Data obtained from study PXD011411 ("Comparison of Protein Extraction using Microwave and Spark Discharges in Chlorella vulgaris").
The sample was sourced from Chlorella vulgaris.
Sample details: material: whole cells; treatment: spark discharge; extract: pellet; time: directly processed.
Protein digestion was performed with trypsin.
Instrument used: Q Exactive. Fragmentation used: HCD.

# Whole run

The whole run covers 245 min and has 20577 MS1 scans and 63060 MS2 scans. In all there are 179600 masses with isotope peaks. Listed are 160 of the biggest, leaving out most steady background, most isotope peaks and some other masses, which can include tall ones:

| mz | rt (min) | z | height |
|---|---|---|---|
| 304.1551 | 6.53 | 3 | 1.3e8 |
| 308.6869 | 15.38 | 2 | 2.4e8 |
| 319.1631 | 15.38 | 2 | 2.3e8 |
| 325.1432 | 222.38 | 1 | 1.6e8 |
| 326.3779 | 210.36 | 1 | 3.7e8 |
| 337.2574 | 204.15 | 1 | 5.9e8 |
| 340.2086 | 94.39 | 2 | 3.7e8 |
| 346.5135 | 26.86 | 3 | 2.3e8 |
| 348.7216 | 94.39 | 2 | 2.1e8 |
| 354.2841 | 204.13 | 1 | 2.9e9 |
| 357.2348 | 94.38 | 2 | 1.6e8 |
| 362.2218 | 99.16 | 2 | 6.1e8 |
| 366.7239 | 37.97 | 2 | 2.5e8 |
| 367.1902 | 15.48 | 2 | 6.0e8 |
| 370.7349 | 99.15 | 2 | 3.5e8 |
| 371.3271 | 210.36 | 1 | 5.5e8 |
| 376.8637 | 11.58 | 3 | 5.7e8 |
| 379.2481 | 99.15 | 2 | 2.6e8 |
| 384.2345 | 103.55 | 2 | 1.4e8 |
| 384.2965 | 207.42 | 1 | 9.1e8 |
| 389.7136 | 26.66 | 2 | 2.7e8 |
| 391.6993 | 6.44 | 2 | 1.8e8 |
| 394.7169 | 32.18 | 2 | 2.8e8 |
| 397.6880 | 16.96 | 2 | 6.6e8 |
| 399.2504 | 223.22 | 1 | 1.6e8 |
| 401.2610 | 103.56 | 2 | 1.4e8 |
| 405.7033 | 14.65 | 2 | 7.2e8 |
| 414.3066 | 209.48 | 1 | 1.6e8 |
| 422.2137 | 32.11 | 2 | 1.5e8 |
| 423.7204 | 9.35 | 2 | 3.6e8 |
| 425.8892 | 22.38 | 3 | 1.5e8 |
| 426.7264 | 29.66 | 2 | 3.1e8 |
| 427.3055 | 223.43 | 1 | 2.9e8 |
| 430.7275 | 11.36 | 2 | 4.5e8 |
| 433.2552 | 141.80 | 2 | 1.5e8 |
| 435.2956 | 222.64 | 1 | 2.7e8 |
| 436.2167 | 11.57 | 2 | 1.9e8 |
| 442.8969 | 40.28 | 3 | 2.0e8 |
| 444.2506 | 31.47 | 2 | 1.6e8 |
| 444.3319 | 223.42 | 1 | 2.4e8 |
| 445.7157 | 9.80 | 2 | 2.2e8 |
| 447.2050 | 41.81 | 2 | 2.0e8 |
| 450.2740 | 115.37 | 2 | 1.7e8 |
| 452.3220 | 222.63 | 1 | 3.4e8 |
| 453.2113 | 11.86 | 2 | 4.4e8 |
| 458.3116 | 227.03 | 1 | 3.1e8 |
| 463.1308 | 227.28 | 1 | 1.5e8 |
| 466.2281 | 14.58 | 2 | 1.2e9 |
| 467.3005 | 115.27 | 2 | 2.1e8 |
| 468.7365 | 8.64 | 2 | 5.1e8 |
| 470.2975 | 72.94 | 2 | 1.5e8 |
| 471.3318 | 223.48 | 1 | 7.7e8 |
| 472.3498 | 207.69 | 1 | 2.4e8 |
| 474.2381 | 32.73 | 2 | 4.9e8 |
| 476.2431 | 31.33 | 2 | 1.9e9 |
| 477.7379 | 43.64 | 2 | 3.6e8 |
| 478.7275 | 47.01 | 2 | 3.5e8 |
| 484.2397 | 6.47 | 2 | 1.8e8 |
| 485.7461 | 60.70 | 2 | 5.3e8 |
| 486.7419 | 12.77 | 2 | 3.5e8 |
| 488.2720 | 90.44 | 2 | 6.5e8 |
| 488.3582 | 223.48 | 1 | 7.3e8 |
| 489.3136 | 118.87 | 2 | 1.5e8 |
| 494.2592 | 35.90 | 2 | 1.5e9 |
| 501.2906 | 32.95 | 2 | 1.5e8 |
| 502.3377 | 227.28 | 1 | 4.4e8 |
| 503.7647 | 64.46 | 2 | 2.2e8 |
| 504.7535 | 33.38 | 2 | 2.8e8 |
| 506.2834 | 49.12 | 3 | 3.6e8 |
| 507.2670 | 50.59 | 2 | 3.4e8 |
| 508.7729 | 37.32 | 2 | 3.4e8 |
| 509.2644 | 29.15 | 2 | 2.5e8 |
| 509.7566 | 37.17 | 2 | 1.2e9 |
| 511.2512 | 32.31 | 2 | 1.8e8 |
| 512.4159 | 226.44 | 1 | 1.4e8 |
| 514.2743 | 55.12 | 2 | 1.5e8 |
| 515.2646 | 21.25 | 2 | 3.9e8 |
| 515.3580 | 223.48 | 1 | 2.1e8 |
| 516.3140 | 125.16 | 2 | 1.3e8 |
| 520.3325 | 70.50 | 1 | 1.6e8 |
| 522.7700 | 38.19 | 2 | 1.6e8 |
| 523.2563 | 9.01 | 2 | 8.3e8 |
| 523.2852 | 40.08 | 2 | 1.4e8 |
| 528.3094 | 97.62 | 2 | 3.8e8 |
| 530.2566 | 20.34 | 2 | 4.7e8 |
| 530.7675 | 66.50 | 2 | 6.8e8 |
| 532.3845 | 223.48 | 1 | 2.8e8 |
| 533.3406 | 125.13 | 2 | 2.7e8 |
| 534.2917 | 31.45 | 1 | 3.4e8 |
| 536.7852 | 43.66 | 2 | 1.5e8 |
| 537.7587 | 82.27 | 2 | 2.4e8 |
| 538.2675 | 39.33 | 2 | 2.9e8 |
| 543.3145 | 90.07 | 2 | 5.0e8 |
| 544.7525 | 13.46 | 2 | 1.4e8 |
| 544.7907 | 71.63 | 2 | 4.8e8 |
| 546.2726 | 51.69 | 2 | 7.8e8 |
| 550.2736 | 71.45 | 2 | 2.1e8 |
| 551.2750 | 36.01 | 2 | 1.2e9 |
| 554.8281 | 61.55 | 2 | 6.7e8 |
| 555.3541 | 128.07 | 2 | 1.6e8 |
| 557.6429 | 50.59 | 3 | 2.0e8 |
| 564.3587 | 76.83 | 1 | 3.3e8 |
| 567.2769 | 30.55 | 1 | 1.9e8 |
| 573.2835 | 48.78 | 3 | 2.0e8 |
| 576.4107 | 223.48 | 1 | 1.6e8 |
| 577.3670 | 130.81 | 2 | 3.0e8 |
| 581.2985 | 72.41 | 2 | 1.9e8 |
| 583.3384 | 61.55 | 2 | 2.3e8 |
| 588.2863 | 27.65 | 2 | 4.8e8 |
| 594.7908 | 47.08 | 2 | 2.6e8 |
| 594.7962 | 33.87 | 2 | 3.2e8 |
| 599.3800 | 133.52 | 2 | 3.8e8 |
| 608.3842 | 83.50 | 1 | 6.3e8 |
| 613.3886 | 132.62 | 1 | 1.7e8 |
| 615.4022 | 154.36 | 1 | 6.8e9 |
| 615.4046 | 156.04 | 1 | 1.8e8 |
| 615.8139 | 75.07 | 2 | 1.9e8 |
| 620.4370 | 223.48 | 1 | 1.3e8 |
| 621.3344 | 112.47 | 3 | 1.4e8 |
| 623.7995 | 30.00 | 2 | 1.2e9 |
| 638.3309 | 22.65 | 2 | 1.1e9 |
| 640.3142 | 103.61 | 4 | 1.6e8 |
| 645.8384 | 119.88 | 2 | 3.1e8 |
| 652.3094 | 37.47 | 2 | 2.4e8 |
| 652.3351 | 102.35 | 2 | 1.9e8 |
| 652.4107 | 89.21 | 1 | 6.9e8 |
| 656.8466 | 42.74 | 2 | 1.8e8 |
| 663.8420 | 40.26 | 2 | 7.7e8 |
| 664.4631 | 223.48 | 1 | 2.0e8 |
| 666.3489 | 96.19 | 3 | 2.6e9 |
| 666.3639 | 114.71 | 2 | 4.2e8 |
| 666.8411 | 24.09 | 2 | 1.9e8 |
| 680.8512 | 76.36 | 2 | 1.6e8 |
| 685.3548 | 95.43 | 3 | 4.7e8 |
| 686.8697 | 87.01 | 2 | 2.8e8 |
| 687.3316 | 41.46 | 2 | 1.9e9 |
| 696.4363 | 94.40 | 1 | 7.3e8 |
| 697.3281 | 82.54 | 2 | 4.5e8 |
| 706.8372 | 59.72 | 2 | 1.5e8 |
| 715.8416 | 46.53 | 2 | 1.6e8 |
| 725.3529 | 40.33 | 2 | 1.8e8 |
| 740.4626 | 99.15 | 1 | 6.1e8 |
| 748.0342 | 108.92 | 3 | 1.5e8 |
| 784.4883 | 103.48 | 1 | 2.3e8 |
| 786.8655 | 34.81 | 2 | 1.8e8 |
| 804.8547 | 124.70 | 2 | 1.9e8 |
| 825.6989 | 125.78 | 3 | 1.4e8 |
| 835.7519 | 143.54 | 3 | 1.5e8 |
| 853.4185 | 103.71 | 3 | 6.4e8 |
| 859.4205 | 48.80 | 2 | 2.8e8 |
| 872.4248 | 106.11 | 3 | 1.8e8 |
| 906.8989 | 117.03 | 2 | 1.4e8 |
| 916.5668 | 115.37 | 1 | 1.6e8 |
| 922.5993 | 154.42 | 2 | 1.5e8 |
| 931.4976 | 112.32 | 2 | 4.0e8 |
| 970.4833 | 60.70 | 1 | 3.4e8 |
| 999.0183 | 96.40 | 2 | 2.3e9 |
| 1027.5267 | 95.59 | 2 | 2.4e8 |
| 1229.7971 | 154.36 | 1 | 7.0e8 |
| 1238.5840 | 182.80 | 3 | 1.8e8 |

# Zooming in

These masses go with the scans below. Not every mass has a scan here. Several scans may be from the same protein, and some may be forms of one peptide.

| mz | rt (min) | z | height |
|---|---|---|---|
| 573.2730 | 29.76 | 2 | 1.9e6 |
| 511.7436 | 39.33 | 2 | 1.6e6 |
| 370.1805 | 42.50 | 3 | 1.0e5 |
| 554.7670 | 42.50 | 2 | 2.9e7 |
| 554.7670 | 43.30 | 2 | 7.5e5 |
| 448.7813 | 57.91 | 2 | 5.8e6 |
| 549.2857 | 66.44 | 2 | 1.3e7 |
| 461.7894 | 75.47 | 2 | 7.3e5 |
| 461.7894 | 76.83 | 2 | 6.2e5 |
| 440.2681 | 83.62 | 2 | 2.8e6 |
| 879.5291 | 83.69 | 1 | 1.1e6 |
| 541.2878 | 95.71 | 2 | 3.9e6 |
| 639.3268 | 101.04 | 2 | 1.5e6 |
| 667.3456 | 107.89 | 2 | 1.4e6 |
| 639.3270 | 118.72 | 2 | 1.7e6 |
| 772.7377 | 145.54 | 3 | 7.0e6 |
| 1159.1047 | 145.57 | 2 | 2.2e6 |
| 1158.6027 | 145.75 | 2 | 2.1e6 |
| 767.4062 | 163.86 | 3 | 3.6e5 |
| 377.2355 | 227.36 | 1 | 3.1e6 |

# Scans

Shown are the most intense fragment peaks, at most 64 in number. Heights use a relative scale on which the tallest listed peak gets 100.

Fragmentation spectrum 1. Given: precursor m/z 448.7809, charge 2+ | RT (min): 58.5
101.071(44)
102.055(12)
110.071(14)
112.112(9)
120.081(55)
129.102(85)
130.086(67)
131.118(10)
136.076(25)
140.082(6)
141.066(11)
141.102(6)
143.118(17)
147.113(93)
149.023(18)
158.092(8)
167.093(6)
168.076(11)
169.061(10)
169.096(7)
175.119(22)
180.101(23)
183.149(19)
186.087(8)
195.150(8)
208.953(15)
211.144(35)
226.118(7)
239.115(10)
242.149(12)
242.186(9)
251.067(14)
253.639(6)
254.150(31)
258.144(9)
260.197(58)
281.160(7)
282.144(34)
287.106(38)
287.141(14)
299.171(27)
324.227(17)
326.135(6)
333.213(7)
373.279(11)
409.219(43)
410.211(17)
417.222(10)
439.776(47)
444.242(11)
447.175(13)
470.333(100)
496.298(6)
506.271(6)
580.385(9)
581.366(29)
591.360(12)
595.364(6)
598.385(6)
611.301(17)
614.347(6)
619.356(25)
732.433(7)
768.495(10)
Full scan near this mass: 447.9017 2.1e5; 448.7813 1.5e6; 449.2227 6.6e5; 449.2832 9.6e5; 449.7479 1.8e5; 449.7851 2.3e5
First choice: QGLQPLLK (99%)
Source protein: ATP synthase subunit O, mitochondrial (D9Q98_000578, A0A9D4TYM1)
Labelled peaks: 101.071 [a1] | 129.102 [y1-H2O] | 130.086 [y1-NH3] | 147.113 [y1] | 158.092 [a2] | 168.076 [b2-H2O] | 169.061 [b2-NH3] | 183.149 [int(PL-CO)] | 186.087 [b2] | 211.144 [int(PL)] | 226.118 [int(QP)] | 242.149 [int(LQ)] | 242.186 [y2-H2O] | 260.197 [y2] | 281.160 [b3-H2O] | 282.144 [b3-NH3] | 299.171 [b3] | 324.227 [int(PLL)] | 373.279 [y3] | 409.219 [b4-H2O] | 439.776 [prec-H2O(2+)] | 470.333 [y4] | 506.271 [b5-H2O] | 581.366 [y5-NH3] | 598.385 [y5] | 619.356 [b6-H2O] | 732.433 [b7-H2O] | 768.495 [y7]

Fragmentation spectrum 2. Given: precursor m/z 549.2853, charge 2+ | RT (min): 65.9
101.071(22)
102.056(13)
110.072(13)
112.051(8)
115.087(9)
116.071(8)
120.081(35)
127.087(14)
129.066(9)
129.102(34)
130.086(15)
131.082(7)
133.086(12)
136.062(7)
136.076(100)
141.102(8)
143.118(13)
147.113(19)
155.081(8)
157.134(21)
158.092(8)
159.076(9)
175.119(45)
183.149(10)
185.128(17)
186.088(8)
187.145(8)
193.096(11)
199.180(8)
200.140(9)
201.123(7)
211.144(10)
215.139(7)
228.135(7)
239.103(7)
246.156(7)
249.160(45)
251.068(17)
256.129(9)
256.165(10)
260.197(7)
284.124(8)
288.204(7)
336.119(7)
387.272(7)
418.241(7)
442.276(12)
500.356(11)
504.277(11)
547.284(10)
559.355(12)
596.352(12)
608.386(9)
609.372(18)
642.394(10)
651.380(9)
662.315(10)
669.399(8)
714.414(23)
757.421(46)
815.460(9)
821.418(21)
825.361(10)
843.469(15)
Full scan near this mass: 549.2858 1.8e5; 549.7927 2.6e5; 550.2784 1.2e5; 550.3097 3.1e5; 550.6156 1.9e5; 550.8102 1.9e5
First choice: YIDM[+15.9949]SILAR (98%)
Source protein: ATP synthase subunit O, mitochondrial (D9Q98_000578, A0A9D4TYM1)
Labelled peaks: 136.076 [Y immonium] | 158.092 [y1-NH3] | 175.119 [y1] | 246.156 [y2] | 249.160 [a2] | 559.355 [y5] | 642.394 [y6-CH4SO] | 757.421 [y7-CH4SO] | 821.418 [y7]

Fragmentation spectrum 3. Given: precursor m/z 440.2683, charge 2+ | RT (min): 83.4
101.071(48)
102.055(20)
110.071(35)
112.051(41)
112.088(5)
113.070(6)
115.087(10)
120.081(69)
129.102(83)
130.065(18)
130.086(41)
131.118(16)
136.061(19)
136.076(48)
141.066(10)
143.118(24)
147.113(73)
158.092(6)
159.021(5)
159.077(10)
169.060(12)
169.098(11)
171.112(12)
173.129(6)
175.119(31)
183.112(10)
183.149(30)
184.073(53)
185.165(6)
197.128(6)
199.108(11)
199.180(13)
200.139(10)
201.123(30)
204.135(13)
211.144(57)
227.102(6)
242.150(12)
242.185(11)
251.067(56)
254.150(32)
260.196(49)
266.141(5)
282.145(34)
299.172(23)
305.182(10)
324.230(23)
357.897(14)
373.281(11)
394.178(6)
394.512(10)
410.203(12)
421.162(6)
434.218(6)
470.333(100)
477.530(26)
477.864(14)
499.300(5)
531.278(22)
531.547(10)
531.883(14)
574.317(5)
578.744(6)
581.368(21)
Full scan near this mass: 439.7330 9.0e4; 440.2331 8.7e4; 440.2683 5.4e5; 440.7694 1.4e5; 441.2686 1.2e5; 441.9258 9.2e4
Against scan 1, this peptide measures about 17.03 Da lighter. The peaks in common include that scan's y1, y2, y3 and y4. Moved by the same mass: that scan's b2 to 169.060, b3 to 282.145.
First choice: [-17.0265]-QGLQPLLK (99%)
Source protein: ATP synthase subunit O, mitochondrial (D9Q98_000578, A0A9D4TYM1)
Labelled peaks: 101.071 [Q immonium] | 129.102 [y1-H2O] | 130.086 [y1-NH3] | 141.066 [a2] | 147.113 [y1] | 169.060 [b2] | 242.185 [y2-H2O] | 254.150 [a3] | 260.196 [y2] | 282.145 [b3] | 299.172 [int(GLQ)] | 324.230 [int(PLL)] | 373.281 [y3] | 410.203 [b4] | 470.333 [y4] | 581.368 [y5-NH3]

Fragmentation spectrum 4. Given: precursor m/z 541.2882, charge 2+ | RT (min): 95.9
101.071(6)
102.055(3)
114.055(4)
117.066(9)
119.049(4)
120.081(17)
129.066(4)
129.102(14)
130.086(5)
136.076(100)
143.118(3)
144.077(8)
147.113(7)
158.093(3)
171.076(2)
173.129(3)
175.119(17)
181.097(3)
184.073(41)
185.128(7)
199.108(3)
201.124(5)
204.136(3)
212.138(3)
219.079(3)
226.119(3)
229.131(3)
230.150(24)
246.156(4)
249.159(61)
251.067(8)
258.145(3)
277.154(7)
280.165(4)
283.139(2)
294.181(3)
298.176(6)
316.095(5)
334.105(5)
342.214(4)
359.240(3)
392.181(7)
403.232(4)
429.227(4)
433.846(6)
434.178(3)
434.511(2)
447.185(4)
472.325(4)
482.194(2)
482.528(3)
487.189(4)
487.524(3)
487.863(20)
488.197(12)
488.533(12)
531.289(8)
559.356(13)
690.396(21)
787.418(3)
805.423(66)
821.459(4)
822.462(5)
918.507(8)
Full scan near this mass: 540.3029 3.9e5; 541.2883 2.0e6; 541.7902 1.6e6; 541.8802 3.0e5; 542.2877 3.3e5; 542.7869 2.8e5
Relative to scan 2, this peptide measures about 15.99 Da lighter. Recurring here: that scan's y1, y2 and y5. Moved by the same mass: that scan's y7 to 805.423.
First choice: YIDMSILAR (99%)
Source protein: ATP synthase subunit O, mitochondrial (D9Q98_000578, A0A9D4TYM1)
Labelled peaks: 136.076 [Y immonium] | 158.093 [y1-NH3] | 173.129 [int(SI-CO)] | 175.119 [y1] | 185.128 [int(LA)] | 201.124 [int(SI)] | 219.079 [int(MS)] | 229.131 [y2-NH3] | 246.156 [y2] | 249.159 [a2] | 277.154 [b2] | 316.095 [int(DMS-H2O)] | 334.105 [int(DMS)] | 342.214 [y3-NH3] | 359.240 [y3] | 392.181 [b3] | 472.325 [y4] | 559.356 [y5] | 690.396 [y6] | 787.418 [y7-H2O] | 805.423 [y7] | 918.507 [y8]

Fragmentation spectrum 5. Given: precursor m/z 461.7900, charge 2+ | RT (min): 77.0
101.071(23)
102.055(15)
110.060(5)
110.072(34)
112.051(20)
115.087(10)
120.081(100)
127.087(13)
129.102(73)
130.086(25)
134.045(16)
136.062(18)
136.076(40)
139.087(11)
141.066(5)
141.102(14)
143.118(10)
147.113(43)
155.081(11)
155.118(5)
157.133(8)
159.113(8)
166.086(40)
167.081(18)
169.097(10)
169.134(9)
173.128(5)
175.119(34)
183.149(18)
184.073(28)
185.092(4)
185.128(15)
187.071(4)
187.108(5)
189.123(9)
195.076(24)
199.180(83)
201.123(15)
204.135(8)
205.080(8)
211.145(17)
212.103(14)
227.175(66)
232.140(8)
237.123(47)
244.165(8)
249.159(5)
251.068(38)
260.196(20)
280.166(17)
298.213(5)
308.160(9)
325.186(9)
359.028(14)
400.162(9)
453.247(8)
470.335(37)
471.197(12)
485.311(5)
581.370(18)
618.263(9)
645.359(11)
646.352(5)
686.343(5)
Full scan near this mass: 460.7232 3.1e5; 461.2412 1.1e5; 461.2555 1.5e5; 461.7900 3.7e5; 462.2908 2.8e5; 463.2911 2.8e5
Against scan 1, the neutral mass is about 26.02 Da heavier. Shared peaks include that scan's y1, y2 and y4. Moved by the same mass: that scan's b2 to 212.103, b3 to 325.186.
First choice: [+26.0157]-QGLQPLLK (85%)
Source protein: ATP synthase subunit O, mitochondrial (D9Q98_000578, A0A9D4TYM1)
Labelled peaks: 101.071 [Q immonium] | 127.087 [a1] | 129.102 [y1-H2O] | 130.086 [y1-NH3] | 147.113 [y1] | 155.081 [b1] | 195.076 [b2-NH3] | 212.103 [b2] | 260.196 [y2] | 308.160 [b3-NH3] | 325.186 [b3] | 453.247 [b4] | 470.335 [y4] | 581.370 [y5-NH3] | 646.352 [b6-NH3]

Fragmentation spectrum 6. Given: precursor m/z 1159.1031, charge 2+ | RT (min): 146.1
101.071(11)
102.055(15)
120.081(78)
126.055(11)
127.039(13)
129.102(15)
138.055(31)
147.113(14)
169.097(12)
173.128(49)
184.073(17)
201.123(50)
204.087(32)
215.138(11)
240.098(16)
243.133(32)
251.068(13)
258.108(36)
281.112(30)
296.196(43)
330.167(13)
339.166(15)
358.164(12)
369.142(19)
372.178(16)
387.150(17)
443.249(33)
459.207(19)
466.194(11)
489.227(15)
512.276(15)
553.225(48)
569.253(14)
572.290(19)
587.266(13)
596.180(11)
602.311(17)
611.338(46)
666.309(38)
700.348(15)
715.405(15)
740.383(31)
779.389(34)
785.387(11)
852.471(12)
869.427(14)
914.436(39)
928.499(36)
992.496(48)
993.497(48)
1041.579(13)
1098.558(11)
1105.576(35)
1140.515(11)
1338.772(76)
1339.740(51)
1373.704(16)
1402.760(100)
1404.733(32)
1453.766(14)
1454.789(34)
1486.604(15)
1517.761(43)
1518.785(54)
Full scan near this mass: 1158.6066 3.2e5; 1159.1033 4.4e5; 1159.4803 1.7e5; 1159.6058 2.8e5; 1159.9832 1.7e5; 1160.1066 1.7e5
First choice: LSLEEQVDPSIIGGVILSM[+15.9949]GDK with an M+1 precursor (99%)
Source protein: ATP synthase subunit O, mitochondrial (D9Q98_000578, A0A9D4TYM1)
Labelled peaks: 101.071 [Q immonium] | 102.055 [E immonium] | 129.102 [y1-H2O] | 147.113 [y1] | 173.128 [a2] | 201.123 [b2] | 296.196 [b3-H2O] | 330.167 [int(SLE)] | 387.150 [int(EEQ)] | 443.249 [b4] | 459.207 [int(SLEE)] | 466.194 [y4] | 489.227 [y5-CH4SO] | 553.225 [y5] | 572.290 [b5] | 602.311 [y6-CH4SO] | 666.309 [y6] | 700.348 [b6] | 779.389 [y7] | 914.436 [b8] | 928.499 [y10-CH4SO] | 992.496 [y10] | 993.497 [b9-H2O] | 1105.576 [y11] | 1402.760 [y14] | 1517.761 [y15]

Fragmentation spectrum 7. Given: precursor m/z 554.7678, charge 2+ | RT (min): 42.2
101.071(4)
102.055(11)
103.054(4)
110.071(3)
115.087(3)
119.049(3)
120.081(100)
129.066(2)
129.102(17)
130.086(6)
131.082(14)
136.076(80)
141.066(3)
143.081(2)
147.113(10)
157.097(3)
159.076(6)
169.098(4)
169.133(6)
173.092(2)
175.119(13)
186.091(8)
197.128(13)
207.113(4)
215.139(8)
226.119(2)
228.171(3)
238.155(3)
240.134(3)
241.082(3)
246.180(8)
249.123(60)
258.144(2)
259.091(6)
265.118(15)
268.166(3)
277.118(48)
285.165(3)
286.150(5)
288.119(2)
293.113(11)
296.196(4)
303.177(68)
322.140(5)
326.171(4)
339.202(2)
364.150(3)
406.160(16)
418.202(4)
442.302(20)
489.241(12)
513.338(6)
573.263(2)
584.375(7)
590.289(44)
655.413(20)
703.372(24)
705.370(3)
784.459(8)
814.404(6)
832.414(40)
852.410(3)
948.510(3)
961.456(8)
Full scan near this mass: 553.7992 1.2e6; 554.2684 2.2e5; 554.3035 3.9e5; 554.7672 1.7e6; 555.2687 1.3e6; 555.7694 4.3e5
First choice: FEEITADQR (99%)
Source protein: ATP synthase subunit O, mitochondrial (D9Q98_000578, A0A9D4TYM1)
Labelled peaks: 101.071 [Q immonium] | 102.055 [E immonium] | 120.081 [F immonium] | 173.092 [int(TA)] | 175.119 [y1] | 197.128 [int(IT-H2O)] | 215.139 [int(IT)] | 241.082 [int(EE-H2O)] | 249.123 [a2] | 259.091 [int(EE)] | 277.118 [b2] | 285.165 [y2-H2O] | 286.150 [y2-NH3] | 288.119 [int(TAD)] | 303.177 [y2] | 406.160 [b3] | 418.202 [y3] | 489.241 [y4] | 573.263 [y5-NH3] | 590.289 [y5] | 703.372 [y6] | 814.404 [y7-H2O] | 832.414 [y7] | 961.456 [y8]
Apparently also in the isolation window: SAYEAAAPVVK, charge 2, m/z 553.30; its peaks: 147.113 [y1] | 159.076 [b2] | 246.180 [y2] | 322.140 [b3] | 442.302 [y4] | 513.338 [y5] | 584.375 [y6] | 655.413 [y7] | 784.459 [y8]

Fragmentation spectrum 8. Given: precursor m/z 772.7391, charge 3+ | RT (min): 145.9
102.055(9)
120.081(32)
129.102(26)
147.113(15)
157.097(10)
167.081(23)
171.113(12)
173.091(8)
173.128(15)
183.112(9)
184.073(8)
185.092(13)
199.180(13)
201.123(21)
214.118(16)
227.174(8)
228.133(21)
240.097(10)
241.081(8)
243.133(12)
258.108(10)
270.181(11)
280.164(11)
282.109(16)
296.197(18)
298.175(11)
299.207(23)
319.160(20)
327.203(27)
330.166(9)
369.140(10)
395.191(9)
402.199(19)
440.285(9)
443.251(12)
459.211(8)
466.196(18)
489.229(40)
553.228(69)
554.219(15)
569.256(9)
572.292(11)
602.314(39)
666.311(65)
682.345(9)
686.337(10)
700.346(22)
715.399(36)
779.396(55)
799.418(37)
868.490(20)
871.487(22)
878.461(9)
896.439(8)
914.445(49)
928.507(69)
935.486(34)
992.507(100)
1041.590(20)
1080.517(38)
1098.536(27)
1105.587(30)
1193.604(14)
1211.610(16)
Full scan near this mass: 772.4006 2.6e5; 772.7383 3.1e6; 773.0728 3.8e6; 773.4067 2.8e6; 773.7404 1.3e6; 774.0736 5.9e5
First choice: LSLEEQVDPSIIGGVILSM[+15.9949]GDK (99%)
Source protein: ATP synthase subunit O, mitochondrial (D9Q98_000578, A0A9D4TYM1)
Labelled peaks: 102.055 [E immonium] | 129.102 [y1-H2O] | 147.113 [y1] | 157.097 [int(GV)] | 167.081 [int(PS-H2O)] | 171.113 [int(IG)] | 173.128 [a2] | 183.112 [b2-H2O] | 185.092 [int(PS)] | 199.180 [int(II-CO)] | 201.123 [b2] | 214.118 [int(GGV)] | 227.174 [int(II)] | 228.133 [int(QV)] | 240.097 [int(EQ-H2O)] | 243.133 [int(LE)] | 258.108 [int(EQ)] | 270.181 [int(GVI)] | 280.164 [int(PSI-H2O)] | 296.197 [b3-H2O] | 298.175 [int(PSI)] | 319.160 [y3] | 327.203 [int(IGGV)] | 330.166 [int(SLE)] | 402.199 [y4-CH4SO] | 443.251 [b4] | 459.211 [int(SLEE)] | 466.196 [y4] | 489.229 [y5-CH4SO] | 553.228 [y5] | 572.292 [b5] | 602.314 [y6-CH4SO] | 666.311 [y6] | 682.345 [b6-H2O] | 700.346 [b6] | 715.399 [y7-CH4SO] | 779.396 [y7] | 799.418 [b7] | 871.487 [y9-CH4SO] | 878.461 [y8] | 896.439 [b8-H2O] | 914.445 [b8] | 928.507 [y10-CH4SO] | 935.486 [y9] | 992.507 [y10] | 1041.590 [y11-CH4SO] | 1080.517 [b10-H2O] | 1098.536 [b10] | 1105.587 [y11] | 1193.604 [b11-H2O] | 1211.610 [b11]

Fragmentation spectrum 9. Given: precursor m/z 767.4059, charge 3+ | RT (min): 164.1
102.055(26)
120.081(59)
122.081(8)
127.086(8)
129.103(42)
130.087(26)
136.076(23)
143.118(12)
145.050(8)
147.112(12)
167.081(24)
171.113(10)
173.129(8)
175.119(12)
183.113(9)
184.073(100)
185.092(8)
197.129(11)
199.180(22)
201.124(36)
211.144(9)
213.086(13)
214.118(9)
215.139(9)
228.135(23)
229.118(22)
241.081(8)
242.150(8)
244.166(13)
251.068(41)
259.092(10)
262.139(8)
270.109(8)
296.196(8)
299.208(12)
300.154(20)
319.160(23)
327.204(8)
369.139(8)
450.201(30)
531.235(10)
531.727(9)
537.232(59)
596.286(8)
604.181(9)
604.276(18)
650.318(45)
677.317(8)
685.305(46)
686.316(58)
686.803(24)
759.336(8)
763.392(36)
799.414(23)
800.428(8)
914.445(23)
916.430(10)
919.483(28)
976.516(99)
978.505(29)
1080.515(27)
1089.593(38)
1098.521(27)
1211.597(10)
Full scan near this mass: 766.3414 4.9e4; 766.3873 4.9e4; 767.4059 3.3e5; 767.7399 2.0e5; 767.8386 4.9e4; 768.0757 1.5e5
Relative to scan 8, the neutral mass is about 16.00 Da lighter. The peaks in common include that scan's b2, b7, b8, b10, b11, y1 and y3. Shifted by that mass: that scan's y4 to 450.201, y5 to 537.232, y6 to 650.318, y7 to 763.392, y9 to 919.483.
First choice: LSLEEQVDPSIIGGVILSMGDK (99%)
Source protein: ATP synthase subunit O, mitochondrial (D9Q98_000578, A0A9D4TYM1)
Labelled peaks: 102.055 [E immonium] | 129.103 [y1-H2O] | 130.087 [y1-NH3] | 143.118 [int(IG-CO)] | 147.112 [y1] | 167.081 [int(PS-H2O)] | 171.113 [int(IG)] | 173.129 [a2] | 183.113 [b2-H2O] | 185.092 [int(PS)] | 201.124 [b2] | 213.086 [int(DP)] | 214.118 [int(GGV)] | 228.135 [int(QV)] | 241.081 [int(EE-H2O)] | 259.092 [int(EE)] | 262.139 [y2] | 296.196 [b3-H2O] | 319.160 [y3] | 327.204 [int(IGGV)] | 450.201 [y4] | 537.232 [y5] | 650.318 [y6] | 763.392 [y7] | 799.414 [b7] | 914.445 [b8] | 919.483 [y9] | 976.516 [y10] | 1080.515 [b10-H2O] | 1089.593 [y11] | 1098.521 [b10] | 1211.597 [b11]

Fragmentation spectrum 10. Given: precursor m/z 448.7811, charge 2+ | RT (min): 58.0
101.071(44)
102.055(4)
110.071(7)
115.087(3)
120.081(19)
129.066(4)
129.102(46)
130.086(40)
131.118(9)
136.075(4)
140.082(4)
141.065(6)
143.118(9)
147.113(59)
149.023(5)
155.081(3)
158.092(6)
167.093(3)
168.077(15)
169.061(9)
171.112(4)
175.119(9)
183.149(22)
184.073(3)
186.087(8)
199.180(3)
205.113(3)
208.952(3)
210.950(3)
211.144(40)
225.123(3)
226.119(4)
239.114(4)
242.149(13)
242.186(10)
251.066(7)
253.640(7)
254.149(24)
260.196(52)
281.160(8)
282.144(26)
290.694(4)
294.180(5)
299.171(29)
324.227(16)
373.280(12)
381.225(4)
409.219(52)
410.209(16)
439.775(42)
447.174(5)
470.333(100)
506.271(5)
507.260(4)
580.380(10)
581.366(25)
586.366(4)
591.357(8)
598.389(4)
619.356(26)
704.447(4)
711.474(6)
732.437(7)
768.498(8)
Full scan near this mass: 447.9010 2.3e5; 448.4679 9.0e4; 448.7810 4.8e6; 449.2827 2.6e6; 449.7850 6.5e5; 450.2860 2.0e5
The same precursor as scan 1. The peaks in common include that scan's b2, b3, y1, y2, y3, y4, y5 and y7.
First choice: QGLQPLLK (99%)
Source protein: ATP synthase subunit O, mitochondrial (D9Q98_000578, A0A9D4TYM1)
Labelled peaks: 101.071 [a1] | 129.102 [y1-H2O] | 130.086 [y1-NH3] | 143.118 [int(GL-CO)] | 147.113 [y1] | 158.092 [a2] | 168.077 [b2-H2O] | 169.061 [b2-NH3] | 171.112 [int(GL)] | 183.149 [int(PL-CO)] | 186.087 [b2] | 211.144 [int(PL)] | 226.119 [int(QP)] | 242.149 [int(LQ)] | 242.186 [y2-H2O] | 260.196 [y2] | 281.160 [b3-H2O] | 282.144 [b3-NH3] | 299.171 [b3] | 324.227 [int(PLL)] | 373.280 [y3] | 409.219 [b4-H2O] | 439.775 [prec-H2O(2+)] | 470.333 [y4] | 506.271 [b5-H2O] | 507.260 [b5-NH3] | 581.366 [y5-NH3] | 598.389 [y5] | 619.356 [b6-H2O] | 711.474 [y6] | 732.437 [b7-H2O] | 768.498 [y7]

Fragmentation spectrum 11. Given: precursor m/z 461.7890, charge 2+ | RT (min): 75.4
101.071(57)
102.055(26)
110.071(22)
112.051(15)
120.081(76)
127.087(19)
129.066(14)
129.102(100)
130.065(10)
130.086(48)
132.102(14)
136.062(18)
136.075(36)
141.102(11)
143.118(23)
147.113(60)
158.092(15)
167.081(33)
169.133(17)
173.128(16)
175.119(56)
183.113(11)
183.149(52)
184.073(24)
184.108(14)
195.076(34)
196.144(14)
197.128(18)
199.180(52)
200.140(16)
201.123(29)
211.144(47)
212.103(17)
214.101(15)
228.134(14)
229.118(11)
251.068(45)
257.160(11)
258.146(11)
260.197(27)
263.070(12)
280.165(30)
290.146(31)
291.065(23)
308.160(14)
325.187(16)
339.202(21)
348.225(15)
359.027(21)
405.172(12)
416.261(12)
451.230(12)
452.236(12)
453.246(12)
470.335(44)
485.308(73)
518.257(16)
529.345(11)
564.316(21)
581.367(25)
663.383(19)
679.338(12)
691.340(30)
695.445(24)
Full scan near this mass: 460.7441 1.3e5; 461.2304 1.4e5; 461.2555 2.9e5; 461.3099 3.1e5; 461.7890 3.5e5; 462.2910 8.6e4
The same precursor as scan 5, but 2 min earlier. Recurring here: that scan's b2, b3, b4, y1, y2 and y4.
First choice: [+26.0157]-QGLQPLLK (80%)
Source protein: ATP synthase subunit O, mitochondrial (D9Q98_000578, A0A9D4TYM1), if the peptide is right
Labelled peaks: 101.071 [Q immonium] | 127.087 [a1] | 129.102 [y1-H2O] | 130.086 [y1-NH3] | 147.113 [y1] | 184.108 [a2] | 195.076 [b2-NH3] | 212.103 [b2] | 260.197 [y2] | 308.160 [b3-NH3] | 325.187 [b3] | 339.202 [int(LQP)] | 453.246 [b4] | 470.335 [y4] | 581.367 [y5-NH3] | 663.383 [b6]

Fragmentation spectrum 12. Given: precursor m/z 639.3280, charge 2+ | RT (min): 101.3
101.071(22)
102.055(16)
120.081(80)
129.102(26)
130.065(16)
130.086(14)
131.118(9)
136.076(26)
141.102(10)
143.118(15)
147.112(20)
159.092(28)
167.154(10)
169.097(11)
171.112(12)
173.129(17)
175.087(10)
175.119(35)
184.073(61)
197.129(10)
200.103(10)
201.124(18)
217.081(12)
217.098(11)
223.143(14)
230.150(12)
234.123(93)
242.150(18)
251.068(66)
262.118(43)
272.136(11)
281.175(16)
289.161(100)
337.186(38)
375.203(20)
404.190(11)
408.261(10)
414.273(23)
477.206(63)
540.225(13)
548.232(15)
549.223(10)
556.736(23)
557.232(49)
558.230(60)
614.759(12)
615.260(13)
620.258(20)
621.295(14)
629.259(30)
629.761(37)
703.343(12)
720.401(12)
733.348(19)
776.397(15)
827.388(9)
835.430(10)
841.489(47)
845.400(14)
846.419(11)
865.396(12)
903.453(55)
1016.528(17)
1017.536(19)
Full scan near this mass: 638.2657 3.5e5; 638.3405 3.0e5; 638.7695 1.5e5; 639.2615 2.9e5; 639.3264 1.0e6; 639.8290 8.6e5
First choice: NFIGLLSEN[+0.9840]NR (98%)
Source protein: ATP synthase subunit O, mitochondrial (D9Q98_000578, A0A9D4TYM1)
Labelled peaks: 102.055 [E immonium] | 120.081 [F immonium] | 175.119 [y1] | 234.123 [a2] | 262.118 [b2] | 272.136 [y2-NH3] | 289.161 [y2] | 375.203 [b3] | 404.190 [y3] | 620.258 [y5] | 733.348 [y6] | 903.453 [y8] | 1016.528 [y9] | 1017.536 [y9 M+1]

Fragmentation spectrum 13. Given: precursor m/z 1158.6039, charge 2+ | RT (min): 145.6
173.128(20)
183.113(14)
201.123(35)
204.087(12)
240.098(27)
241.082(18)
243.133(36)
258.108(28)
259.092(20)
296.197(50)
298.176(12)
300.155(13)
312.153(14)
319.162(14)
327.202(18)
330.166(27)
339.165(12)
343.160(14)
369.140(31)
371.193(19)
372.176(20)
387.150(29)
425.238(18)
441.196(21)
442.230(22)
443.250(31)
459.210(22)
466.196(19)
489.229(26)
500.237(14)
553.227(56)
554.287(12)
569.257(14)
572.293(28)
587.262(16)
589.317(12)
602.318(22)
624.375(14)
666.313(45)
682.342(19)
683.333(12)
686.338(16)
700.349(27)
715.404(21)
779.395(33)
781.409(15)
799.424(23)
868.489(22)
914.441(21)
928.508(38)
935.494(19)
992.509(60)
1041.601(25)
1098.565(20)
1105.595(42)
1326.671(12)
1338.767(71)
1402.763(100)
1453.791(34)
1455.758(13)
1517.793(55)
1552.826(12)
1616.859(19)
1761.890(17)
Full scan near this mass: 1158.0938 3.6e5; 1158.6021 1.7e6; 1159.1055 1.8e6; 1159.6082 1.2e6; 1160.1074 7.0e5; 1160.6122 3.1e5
Same neutral mass as scan 8, in a different charge state and at about the same time. Recurring here: that scan's y3, y4, y5, y6, y7, y9, y10 and y11.
First choice: LSLEEQVDPSIIGGVILSM[+15.9949]GDK (99%)
Source protein: ATP synthase subunit O, mitochondrial (D9Q98_000578, A0A9D4TYM1)
Labelled peaks: 173.128 [a2] | 183.113 [b2-H2O] | 201.123 [b2] | 240.098 [int(EQ-H2O)] | 241.082 [int(EE-H2O)] | 243.133 [int(LE)] | 258.108 [int(EQ)] | 259.092 [int(EE)] | 296.197 [b3-H2O] | 298.176 [int(PSI)] | 312.153 [int(VDP)] | 319.162 [y3] | 327.202 [int(IGGV)] | 330.166 [int(SLE)] | 343.160 [int(QVD)] | 369.140 [int(EEQ-H2O)] | 372.176 [int(LEE)] | 387.150 [int(EEQ)] | 425.238 [b4-H2O] | 443.250 [b4] | 459.210 [int(SLEE)] | 466.196 [y4] | 489.229 [y5-CH4SO] | 500.237 [int(LEEQ)] | 553.227 [y5] | 554.287 [b5-H2O] | 572.293 [b5] | 602.318 [y6-CH4SO] | 666.313 [y6] | 682.342 [b6-H2O] | 683.333 [b6-NH3] | 700.349 [b6] | 715.404 [y7-CH4SO] | 779.395 [y7] | 781.409 [b7-H2O] | 799.424 [b7] | 914.441 [b8] | 928.508 [y10-CH4SO] | 935.494 [y9] | 992.509 [y10] | 1041.601 [y11-CH4SO] | 1105.595 [y11] | 1338.767 [y14-CH4SO] | 1402.763 [y14] | 1453.791 [y15-CH4SO] | 1517.793 [y15] | 1616.859 [y16]

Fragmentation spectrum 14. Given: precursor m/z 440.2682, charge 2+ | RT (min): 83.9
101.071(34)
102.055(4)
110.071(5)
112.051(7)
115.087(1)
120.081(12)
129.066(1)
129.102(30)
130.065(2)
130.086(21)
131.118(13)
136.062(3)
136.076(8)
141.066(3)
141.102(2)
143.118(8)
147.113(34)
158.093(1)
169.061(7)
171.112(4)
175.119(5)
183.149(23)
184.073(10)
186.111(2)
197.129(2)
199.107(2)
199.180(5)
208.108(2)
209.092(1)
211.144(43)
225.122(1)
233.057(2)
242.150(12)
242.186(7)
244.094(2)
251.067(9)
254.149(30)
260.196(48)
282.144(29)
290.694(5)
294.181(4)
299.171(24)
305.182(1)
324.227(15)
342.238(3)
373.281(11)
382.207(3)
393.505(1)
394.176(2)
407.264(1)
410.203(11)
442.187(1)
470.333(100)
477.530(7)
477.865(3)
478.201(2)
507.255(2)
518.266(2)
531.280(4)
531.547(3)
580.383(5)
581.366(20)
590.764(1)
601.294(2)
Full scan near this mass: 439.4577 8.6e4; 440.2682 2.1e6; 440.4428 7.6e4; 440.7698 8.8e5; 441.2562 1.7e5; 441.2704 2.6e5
The same precursor as scan 3. The peaks in common include that scan's b2, b3, b4, y1, y2, y3 and y4.
First choice: [-17.0265]-QGLQPLLK (99%)
Source protein: ATP synthase subunit O, mitochondrial (D9Q98_000578, A0A9D4TYM1)
Labelled peaks: 101.071 [Q immonium] | 129.102 [y1-H2O] | 130.086 [y1-NH3] | 141.066 [a2] | 143.118 [int(GL-CO)] | 147.113 [y1] | 169.061 [b2] | 171.112 [int(GL)] | 183.149 [int(PL-CO)] | 211.144 [int(PL)] | 242.150 [int(LQ)] | 242.186 [y2-H2O] | 254.149 [a3] | 260.196 [y2] | 282.144 [b3] | 299.171 [int(GLQ)] | 324.227 [int(PLL)] | 373.281 [y3] | 382.207 [a4] | 410.203 [b4] | 470.333 [y4] | 507.255 [b5] | 581.366 [y5-NH3]

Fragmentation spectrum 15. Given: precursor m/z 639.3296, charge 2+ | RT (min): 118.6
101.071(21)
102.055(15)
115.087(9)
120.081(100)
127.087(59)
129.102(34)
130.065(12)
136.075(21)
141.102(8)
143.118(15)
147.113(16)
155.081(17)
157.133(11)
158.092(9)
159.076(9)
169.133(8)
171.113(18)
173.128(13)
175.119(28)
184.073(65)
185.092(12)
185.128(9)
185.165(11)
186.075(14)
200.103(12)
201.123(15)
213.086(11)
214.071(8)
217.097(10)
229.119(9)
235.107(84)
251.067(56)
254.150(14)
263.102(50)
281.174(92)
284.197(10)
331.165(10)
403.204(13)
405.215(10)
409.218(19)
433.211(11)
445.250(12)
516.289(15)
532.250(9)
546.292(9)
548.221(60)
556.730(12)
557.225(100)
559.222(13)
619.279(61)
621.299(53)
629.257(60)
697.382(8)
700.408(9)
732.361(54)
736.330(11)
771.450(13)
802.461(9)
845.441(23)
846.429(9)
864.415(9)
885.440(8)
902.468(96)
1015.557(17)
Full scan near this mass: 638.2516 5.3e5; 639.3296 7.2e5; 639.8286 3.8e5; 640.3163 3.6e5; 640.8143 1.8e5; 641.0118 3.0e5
First choice: N[+0.9840]FIGLLSENNR (98%)
Source protein: ATP synthase subunit O, mitochondrial (D9Q98_000578, A0A9D4TYM1)
Labelled peaks: 102.055 [E immonium] | 120.081 [F immonium] | 158.092 [y1-NH3] | 175.119 [y1] | 235.107 [a2] | 263.102 [b2] | 284.197 [int(IGL)] | 403.204 [y3] | 405.215 [a4] | 433.211 [b4] | 532.250 [y4] | 546.292 [b5] | 619.279 [y5] | 732.361 [y6] | 845.441 [y7] | 885.440 [y8-NH3] | 902.468 [y8] | 1015.557 [y9]

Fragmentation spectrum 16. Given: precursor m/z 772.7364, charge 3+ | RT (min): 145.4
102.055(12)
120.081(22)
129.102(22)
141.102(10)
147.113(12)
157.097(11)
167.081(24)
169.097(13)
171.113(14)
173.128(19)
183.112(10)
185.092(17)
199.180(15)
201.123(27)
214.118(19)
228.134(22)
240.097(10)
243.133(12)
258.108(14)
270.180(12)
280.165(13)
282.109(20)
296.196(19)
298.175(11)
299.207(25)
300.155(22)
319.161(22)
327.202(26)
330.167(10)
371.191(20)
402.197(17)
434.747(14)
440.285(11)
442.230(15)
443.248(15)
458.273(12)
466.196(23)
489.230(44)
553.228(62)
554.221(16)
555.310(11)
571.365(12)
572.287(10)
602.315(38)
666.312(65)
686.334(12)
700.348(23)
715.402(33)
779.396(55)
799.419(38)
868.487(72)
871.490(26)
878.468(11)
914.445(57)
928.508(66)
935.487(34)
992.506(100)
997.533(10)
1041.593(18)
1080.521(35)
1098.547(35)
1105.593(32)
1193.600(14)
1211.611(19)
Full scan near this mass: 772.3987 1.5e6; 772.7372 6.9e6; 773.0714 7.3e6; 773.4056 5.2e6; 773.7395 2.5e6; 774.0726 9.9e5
Same neutral mass as scan 13, at another charge and at about the same time. Recurring here: that scan's y3, y4, y5, y6, y7, y9, y10 and y11.
First choice: LSLEEQVDPSIIGGVILSM[+15.9949]GDK (99%)
Source protein: ATP synthase subunit O, mitochondrial (D9Q98_000578, A0A9D4TYM1)
Labelled peaks: 102.055 [E immonium] | 129.102 [y1-H2O] | 147.113 [y1] | 157.097 [int(GV)] | 167.081 [int(PS-H2O)] | 171.113 [int(IG)] | 173.128 [a2] | 183.112 [b2-H2O] | 185.092 [int(PS)] | 201.123 [b2] | 214.118 [int(GGV)] | 228.134 [int(QV)] | 240.097 [int(EQ-H2O)] | 243.133 [int(LE)] | 258.108 [int(EQ)] | 270.180 [int(GVI)] | 280.165 [int(PSI-H2O)] | 296.196 [b3-H2O] | 298.175 [int(PSI)] | 319.161 [y3] | 327.202 [int(IGGV)] | 330.167 [int(SLE)] | 402.197 [y4-CH4SO] | 443.248 [b4] | 466.196 [y4] | 489.230 [y5-CH4SO] | 553.228 [y5] | 572.287 [b5] | 602.315 [y6-CH4SO] | 666.312 [y6] | 700.348 [b6] | 715.402 [y7-CH4SO] | 779.396 [y7] | 799.419 [b7] | 871.490 [y9-CH4SO] | 878.468 [y8] | 914.445 [b8] | 928.508 [y10-CH4SO] | 935.487 [y9] | 992.506 [y10] | 1041.593 [y11-CH4SO] | 1080.521 [b10-H2O] | 1105.593 [y11] | 1193.600 [b11-H2O] | 1211.611 [b11]

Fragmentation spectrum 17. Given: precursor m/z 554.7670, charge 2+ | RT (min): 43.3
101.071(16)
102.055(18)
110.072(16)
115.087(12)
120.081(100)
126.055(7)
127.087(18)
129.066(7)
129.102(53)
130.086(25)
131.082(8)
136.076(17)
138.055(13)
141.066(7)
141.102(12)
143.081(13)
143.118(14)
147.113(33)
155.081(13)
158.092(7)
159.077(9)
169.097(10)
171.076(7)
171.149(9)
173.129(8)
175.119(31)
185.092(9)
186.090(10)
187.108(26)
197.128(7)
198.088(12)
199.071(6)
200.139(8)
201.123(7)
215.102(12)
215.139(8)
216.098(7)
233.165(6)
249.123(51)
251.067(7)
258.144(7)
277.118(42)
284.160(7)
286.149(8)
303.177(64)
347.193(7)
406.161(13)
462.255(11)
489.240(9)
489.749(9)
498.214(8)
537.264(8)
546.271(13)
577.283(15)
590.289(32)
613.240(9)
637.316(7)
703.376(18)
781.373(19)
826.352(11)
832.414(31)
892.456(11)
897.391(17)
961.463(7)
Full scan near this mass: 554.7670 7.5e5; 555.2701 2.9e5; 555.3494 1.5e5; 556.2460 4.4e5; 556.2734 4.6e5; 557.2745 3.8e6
Same precursor as scan 7. Shared peaks include that scan's b3, y1, y2, y4, y5, y6, y7 and y8.
First choice: FEEITADQR (99%)
Source protein: ATP synthase subunit O, mitochondrial (D9Q98_000578, A0A9D4TYM1)
Labelled peaks: 101.071 [Q immonium] | 102.055 [E immonium] | 120.081 [F immonium] | 158.092 [y1-NH3] | 175.119 [y1] | 249.123 [a2] | 277.118 [b2] | 286.149 [y2-NH3] | 303.177 [y2] | 406.161 [b3] | 489.240 [y4] | 590.289 [y5] | 703.376 [y6] | 832.414 [y7] | 961.463 [y8]

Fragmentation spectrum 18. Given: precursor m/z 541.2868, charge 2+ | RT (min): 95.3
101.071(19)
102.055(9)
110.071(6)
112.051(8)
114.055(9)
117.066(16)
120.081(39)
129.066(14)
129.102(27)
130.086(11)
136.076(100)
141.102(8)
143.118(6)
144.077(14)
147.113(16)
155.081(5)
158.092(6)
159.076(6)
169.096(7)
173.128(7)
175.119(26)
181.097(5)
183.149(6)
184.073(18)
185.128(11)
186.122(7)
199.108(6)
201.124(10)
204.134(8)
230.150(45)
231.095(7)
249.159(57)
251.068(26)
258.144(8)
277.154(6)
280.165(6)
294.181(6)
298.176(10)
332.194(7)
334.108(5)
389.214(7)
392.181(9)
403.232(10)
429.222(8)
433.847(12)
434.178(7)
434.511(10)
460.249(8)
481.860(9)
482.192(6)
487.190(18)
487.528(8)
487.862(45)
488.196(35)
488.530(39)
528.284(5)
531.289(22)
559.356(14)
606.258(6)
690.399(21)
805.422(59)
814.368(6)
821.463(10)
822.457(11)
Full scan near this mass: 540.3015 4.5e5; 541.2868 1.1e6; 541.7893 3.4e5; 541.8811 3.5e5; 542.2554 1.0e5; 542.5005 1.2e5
Same precursor as scan 4. Shared peaks include that scan's b2, b3, y1, y5, y6 and y7.
First choice: YIDMSILAR (95%)
Source protein: ATP synthase subunit O, mitochondrial (D9Q98_000578, A0A9D4TYM1)
Labelled peaks: 136.076 [Y immonium] | 158.092 [y1-NH3] | 175.119 [y1] | 249.159 [a2] | 277.154 [b2] | 334.108 [int(DMS)] | 392.181 [b3] | 559.356 [y5] | 690.399 [y6] | 805.422 [y7]

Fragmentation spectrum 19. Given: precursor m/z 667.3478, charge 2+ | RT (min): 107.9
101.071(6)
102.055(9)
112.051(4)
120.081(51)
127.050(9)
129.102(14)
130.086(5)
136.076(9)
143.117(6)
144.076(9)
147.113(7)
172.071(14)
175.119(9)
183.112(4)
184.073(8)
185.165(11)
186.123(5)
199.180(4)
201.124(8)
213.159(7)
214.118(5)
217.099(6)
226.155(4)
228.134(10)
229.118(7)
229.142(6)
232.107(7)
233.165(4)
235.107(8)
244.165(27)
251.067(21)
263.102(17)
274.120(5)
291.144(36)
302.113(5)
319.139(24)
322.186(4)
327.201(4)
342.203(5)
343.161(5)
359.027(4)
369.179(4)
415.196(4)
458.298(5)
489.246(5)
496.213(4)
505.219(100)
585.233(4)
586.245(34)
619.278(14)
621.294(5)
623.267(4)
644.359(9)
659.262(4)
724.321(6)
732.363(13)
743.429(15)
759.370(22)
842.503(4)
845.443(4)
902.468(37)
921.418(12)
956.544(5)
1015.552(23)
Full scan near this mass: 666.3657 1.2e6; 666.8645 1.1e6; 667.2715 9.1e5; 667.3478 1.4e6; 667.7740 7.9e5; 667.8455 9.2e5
Against scan 15, this peptide measures about 56.04 Da heavier. Shared peaks include that scan's y1, y5, y6, y7, y8 and y9. Shifted by that mass: that scan's b2 to 319.139, b4 to 489.246.
First choice: [+57.0215]-NFIGLLSENNR (85%)
Source protein: ATP synthase subunit O, mitochondrial (D9Q98_000578, A0A9D4TYM1)
Labelled peaks: 102.055 [E immonium] | 120.081 [F immonium] | 144.076 [a1] | 172.071 [b1] | 175.119 [y1] | 291.144 [a2] | 302.113 [b2-NH3] | 319.139 [b2] | 415.196 [b3-NH3] | 489.246 [b4] | 619.278 [y5] | 732.363 [y6] | 845.443 [y7] | 902.468 [y8] | 1015.552 [y9]

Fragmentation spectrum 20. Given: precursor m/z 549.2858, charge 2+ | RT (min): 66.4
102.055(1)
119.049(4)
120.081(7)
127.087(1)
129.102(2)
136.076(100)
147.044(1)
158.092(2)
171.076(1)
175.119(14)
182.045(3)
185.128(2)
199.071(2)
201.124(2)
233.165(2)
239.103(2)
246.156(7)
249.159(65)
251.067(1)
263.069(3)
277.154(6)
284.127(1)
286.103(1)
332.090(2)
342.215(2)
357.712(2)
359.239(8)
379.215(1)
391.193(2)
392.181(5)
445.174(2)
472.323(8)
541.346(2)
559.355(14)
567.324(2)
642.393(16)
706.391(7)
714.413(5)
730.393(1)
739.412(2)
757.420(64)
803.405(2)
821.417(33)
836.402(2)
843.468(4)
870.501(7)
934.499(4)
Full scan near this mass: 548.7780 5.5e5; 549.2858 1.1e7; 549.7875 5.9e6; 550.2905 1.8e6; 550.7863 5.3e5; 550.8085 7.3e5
The same precursor as scan 2. Recurring here: scan 2's y1, y2, y5 and y7.
First choice: YIDM[+15.9949]SILAR (99%)
Source protein: ATP synthase subunit O, mitochondrial (D9Q98_000578, A0A9D4TYM1)
Labelled peaks: 136.076 [Y immonium] | 158.092 [y1-NH3] | 175.119 [y1] | 185.128 [int(LA)] | 201.124 [int(SI)] | 246.156 [y2] | 249.159 [a2] | 263.069 [int(DM[+15.9949])] | 277.154 [b2] | 342.215 [y3-NH3] | 359.239 [y3] | 392.181 [b3] | 472.323 [y4] | 541.346 [y5-H2O] | 559.355 [y5] | 642.393 [y6-CH4SO] | 706.391 [y6] | 757.420 [y7-CH4SO] | 803.405 [y7-H2O] | 821.417 [y7] | 870.501 [y8-CH4SO] | 934.499 [y8]

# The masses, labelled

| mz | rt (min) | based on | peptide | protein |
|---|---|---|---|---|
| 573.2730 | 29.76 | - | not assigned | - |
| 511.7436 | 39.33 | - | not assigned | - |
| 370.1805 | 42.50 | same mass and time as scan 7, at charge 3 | FEEITADQR | ATP synthase subunit O, mitochondrial (A0A9D4TYM1) |
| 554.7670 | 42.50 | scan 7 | FEEITADQR | ATP synthase subunit O, mitochondrial (A0A9D4TYM1) |
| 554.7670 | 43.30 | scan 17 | FEEITADQR | ATP synthase subunit O, mitochondrial (A0A9D4TYM1) |
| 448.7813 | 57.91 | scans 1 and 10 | QGLQPLLK | ATP synthase subunit O, mitochondrial (A0A9D4TYM1) |
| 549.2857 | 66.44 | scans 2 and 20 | YIDM[+15.9949]SILAR | ATP synthase subunit O, mitochondrial (A0A9D4TYM1) |
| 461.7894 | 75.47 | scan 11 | [+26.0157]-QGLQPLLK (uncertain) | ATP synthase subunit O, mitochondrial (A0A9D4TYM1), if the peptide is right |
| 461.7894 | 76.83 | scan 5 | [+26.0157]-QGLQPLLK | ATP synthase subunit O, mitochondrial (A0A9D4TYM1) |
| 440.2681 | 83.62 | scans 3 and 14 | [-17.0265]-QGLQPLLK | ATP synthase subunit O, mitochondrial (A0A9D4TYM1) |
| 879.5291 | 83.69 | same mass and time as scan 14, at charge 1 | [-17.0265]-QGLQPLLK | ATP synthase subunit O, mitochondrial (A0A9D4TYM1) |
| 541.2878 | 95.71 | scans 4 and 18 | YIDMSILAR | ATP synthase subunit O, mitochondrial (A0A9D4TYM1) |
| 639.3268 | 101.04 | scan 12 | NFIGLLSEN[+0.9840]NR | ATP synthase subunit O, mitochondrial (A0A9D4TYM1) |
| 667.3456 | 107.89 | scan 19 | [+57.0215]-NFIGLLSENNR | ATP synthase subunit O, mitochondrial (A0A9D4TYM1) |
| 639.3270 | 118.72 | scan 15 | N[+0.9840]FIGLLSENNR | ATP synthase subunit O, mitochondrial (A0A9D4TYM1) |
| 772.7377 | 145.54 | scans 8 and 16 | LSLEEQVDPSIIGGVILSM[+15.9949]GDK | ATP synthase subunit O, mitochondrial (A0A9D4TYM1) |
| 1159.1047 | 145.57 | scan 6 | LSLEEQVDPSIIGGVILSM[+15.9949]GDK with an M+1 precursor | ATP synthase subunit O, mitochondrial (A0A9D4TYM1) |
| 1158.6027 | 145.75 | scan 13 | LSLEEQVDPSIIGGVILSM[+15.9949]GDK | ATP synthase subunit O, mitochondrial (A0A9D4TYM1) |
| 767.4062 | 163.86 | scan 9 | LSLEEQVDPSIIGGVILSMGDK | ATP synthase subunit O, mitochondrial (A0A9D4TYM1) |
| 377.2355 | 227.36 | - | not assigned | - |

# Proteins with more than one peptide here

- Scans 1, 2, 3, 4, 5, 6, 7, 8, 9, 10, 12, 13, 14, 15, 16, 17, 18, 19 and 20: 5 peptides of ATP synthase subunit O, mitochondrial (D9Q98_000578, A0A9D4TYM1). These scans cover residues 112-122, 133-141, 164-171 and 176-206 of its 218 residues. Scan 11 may belong here too.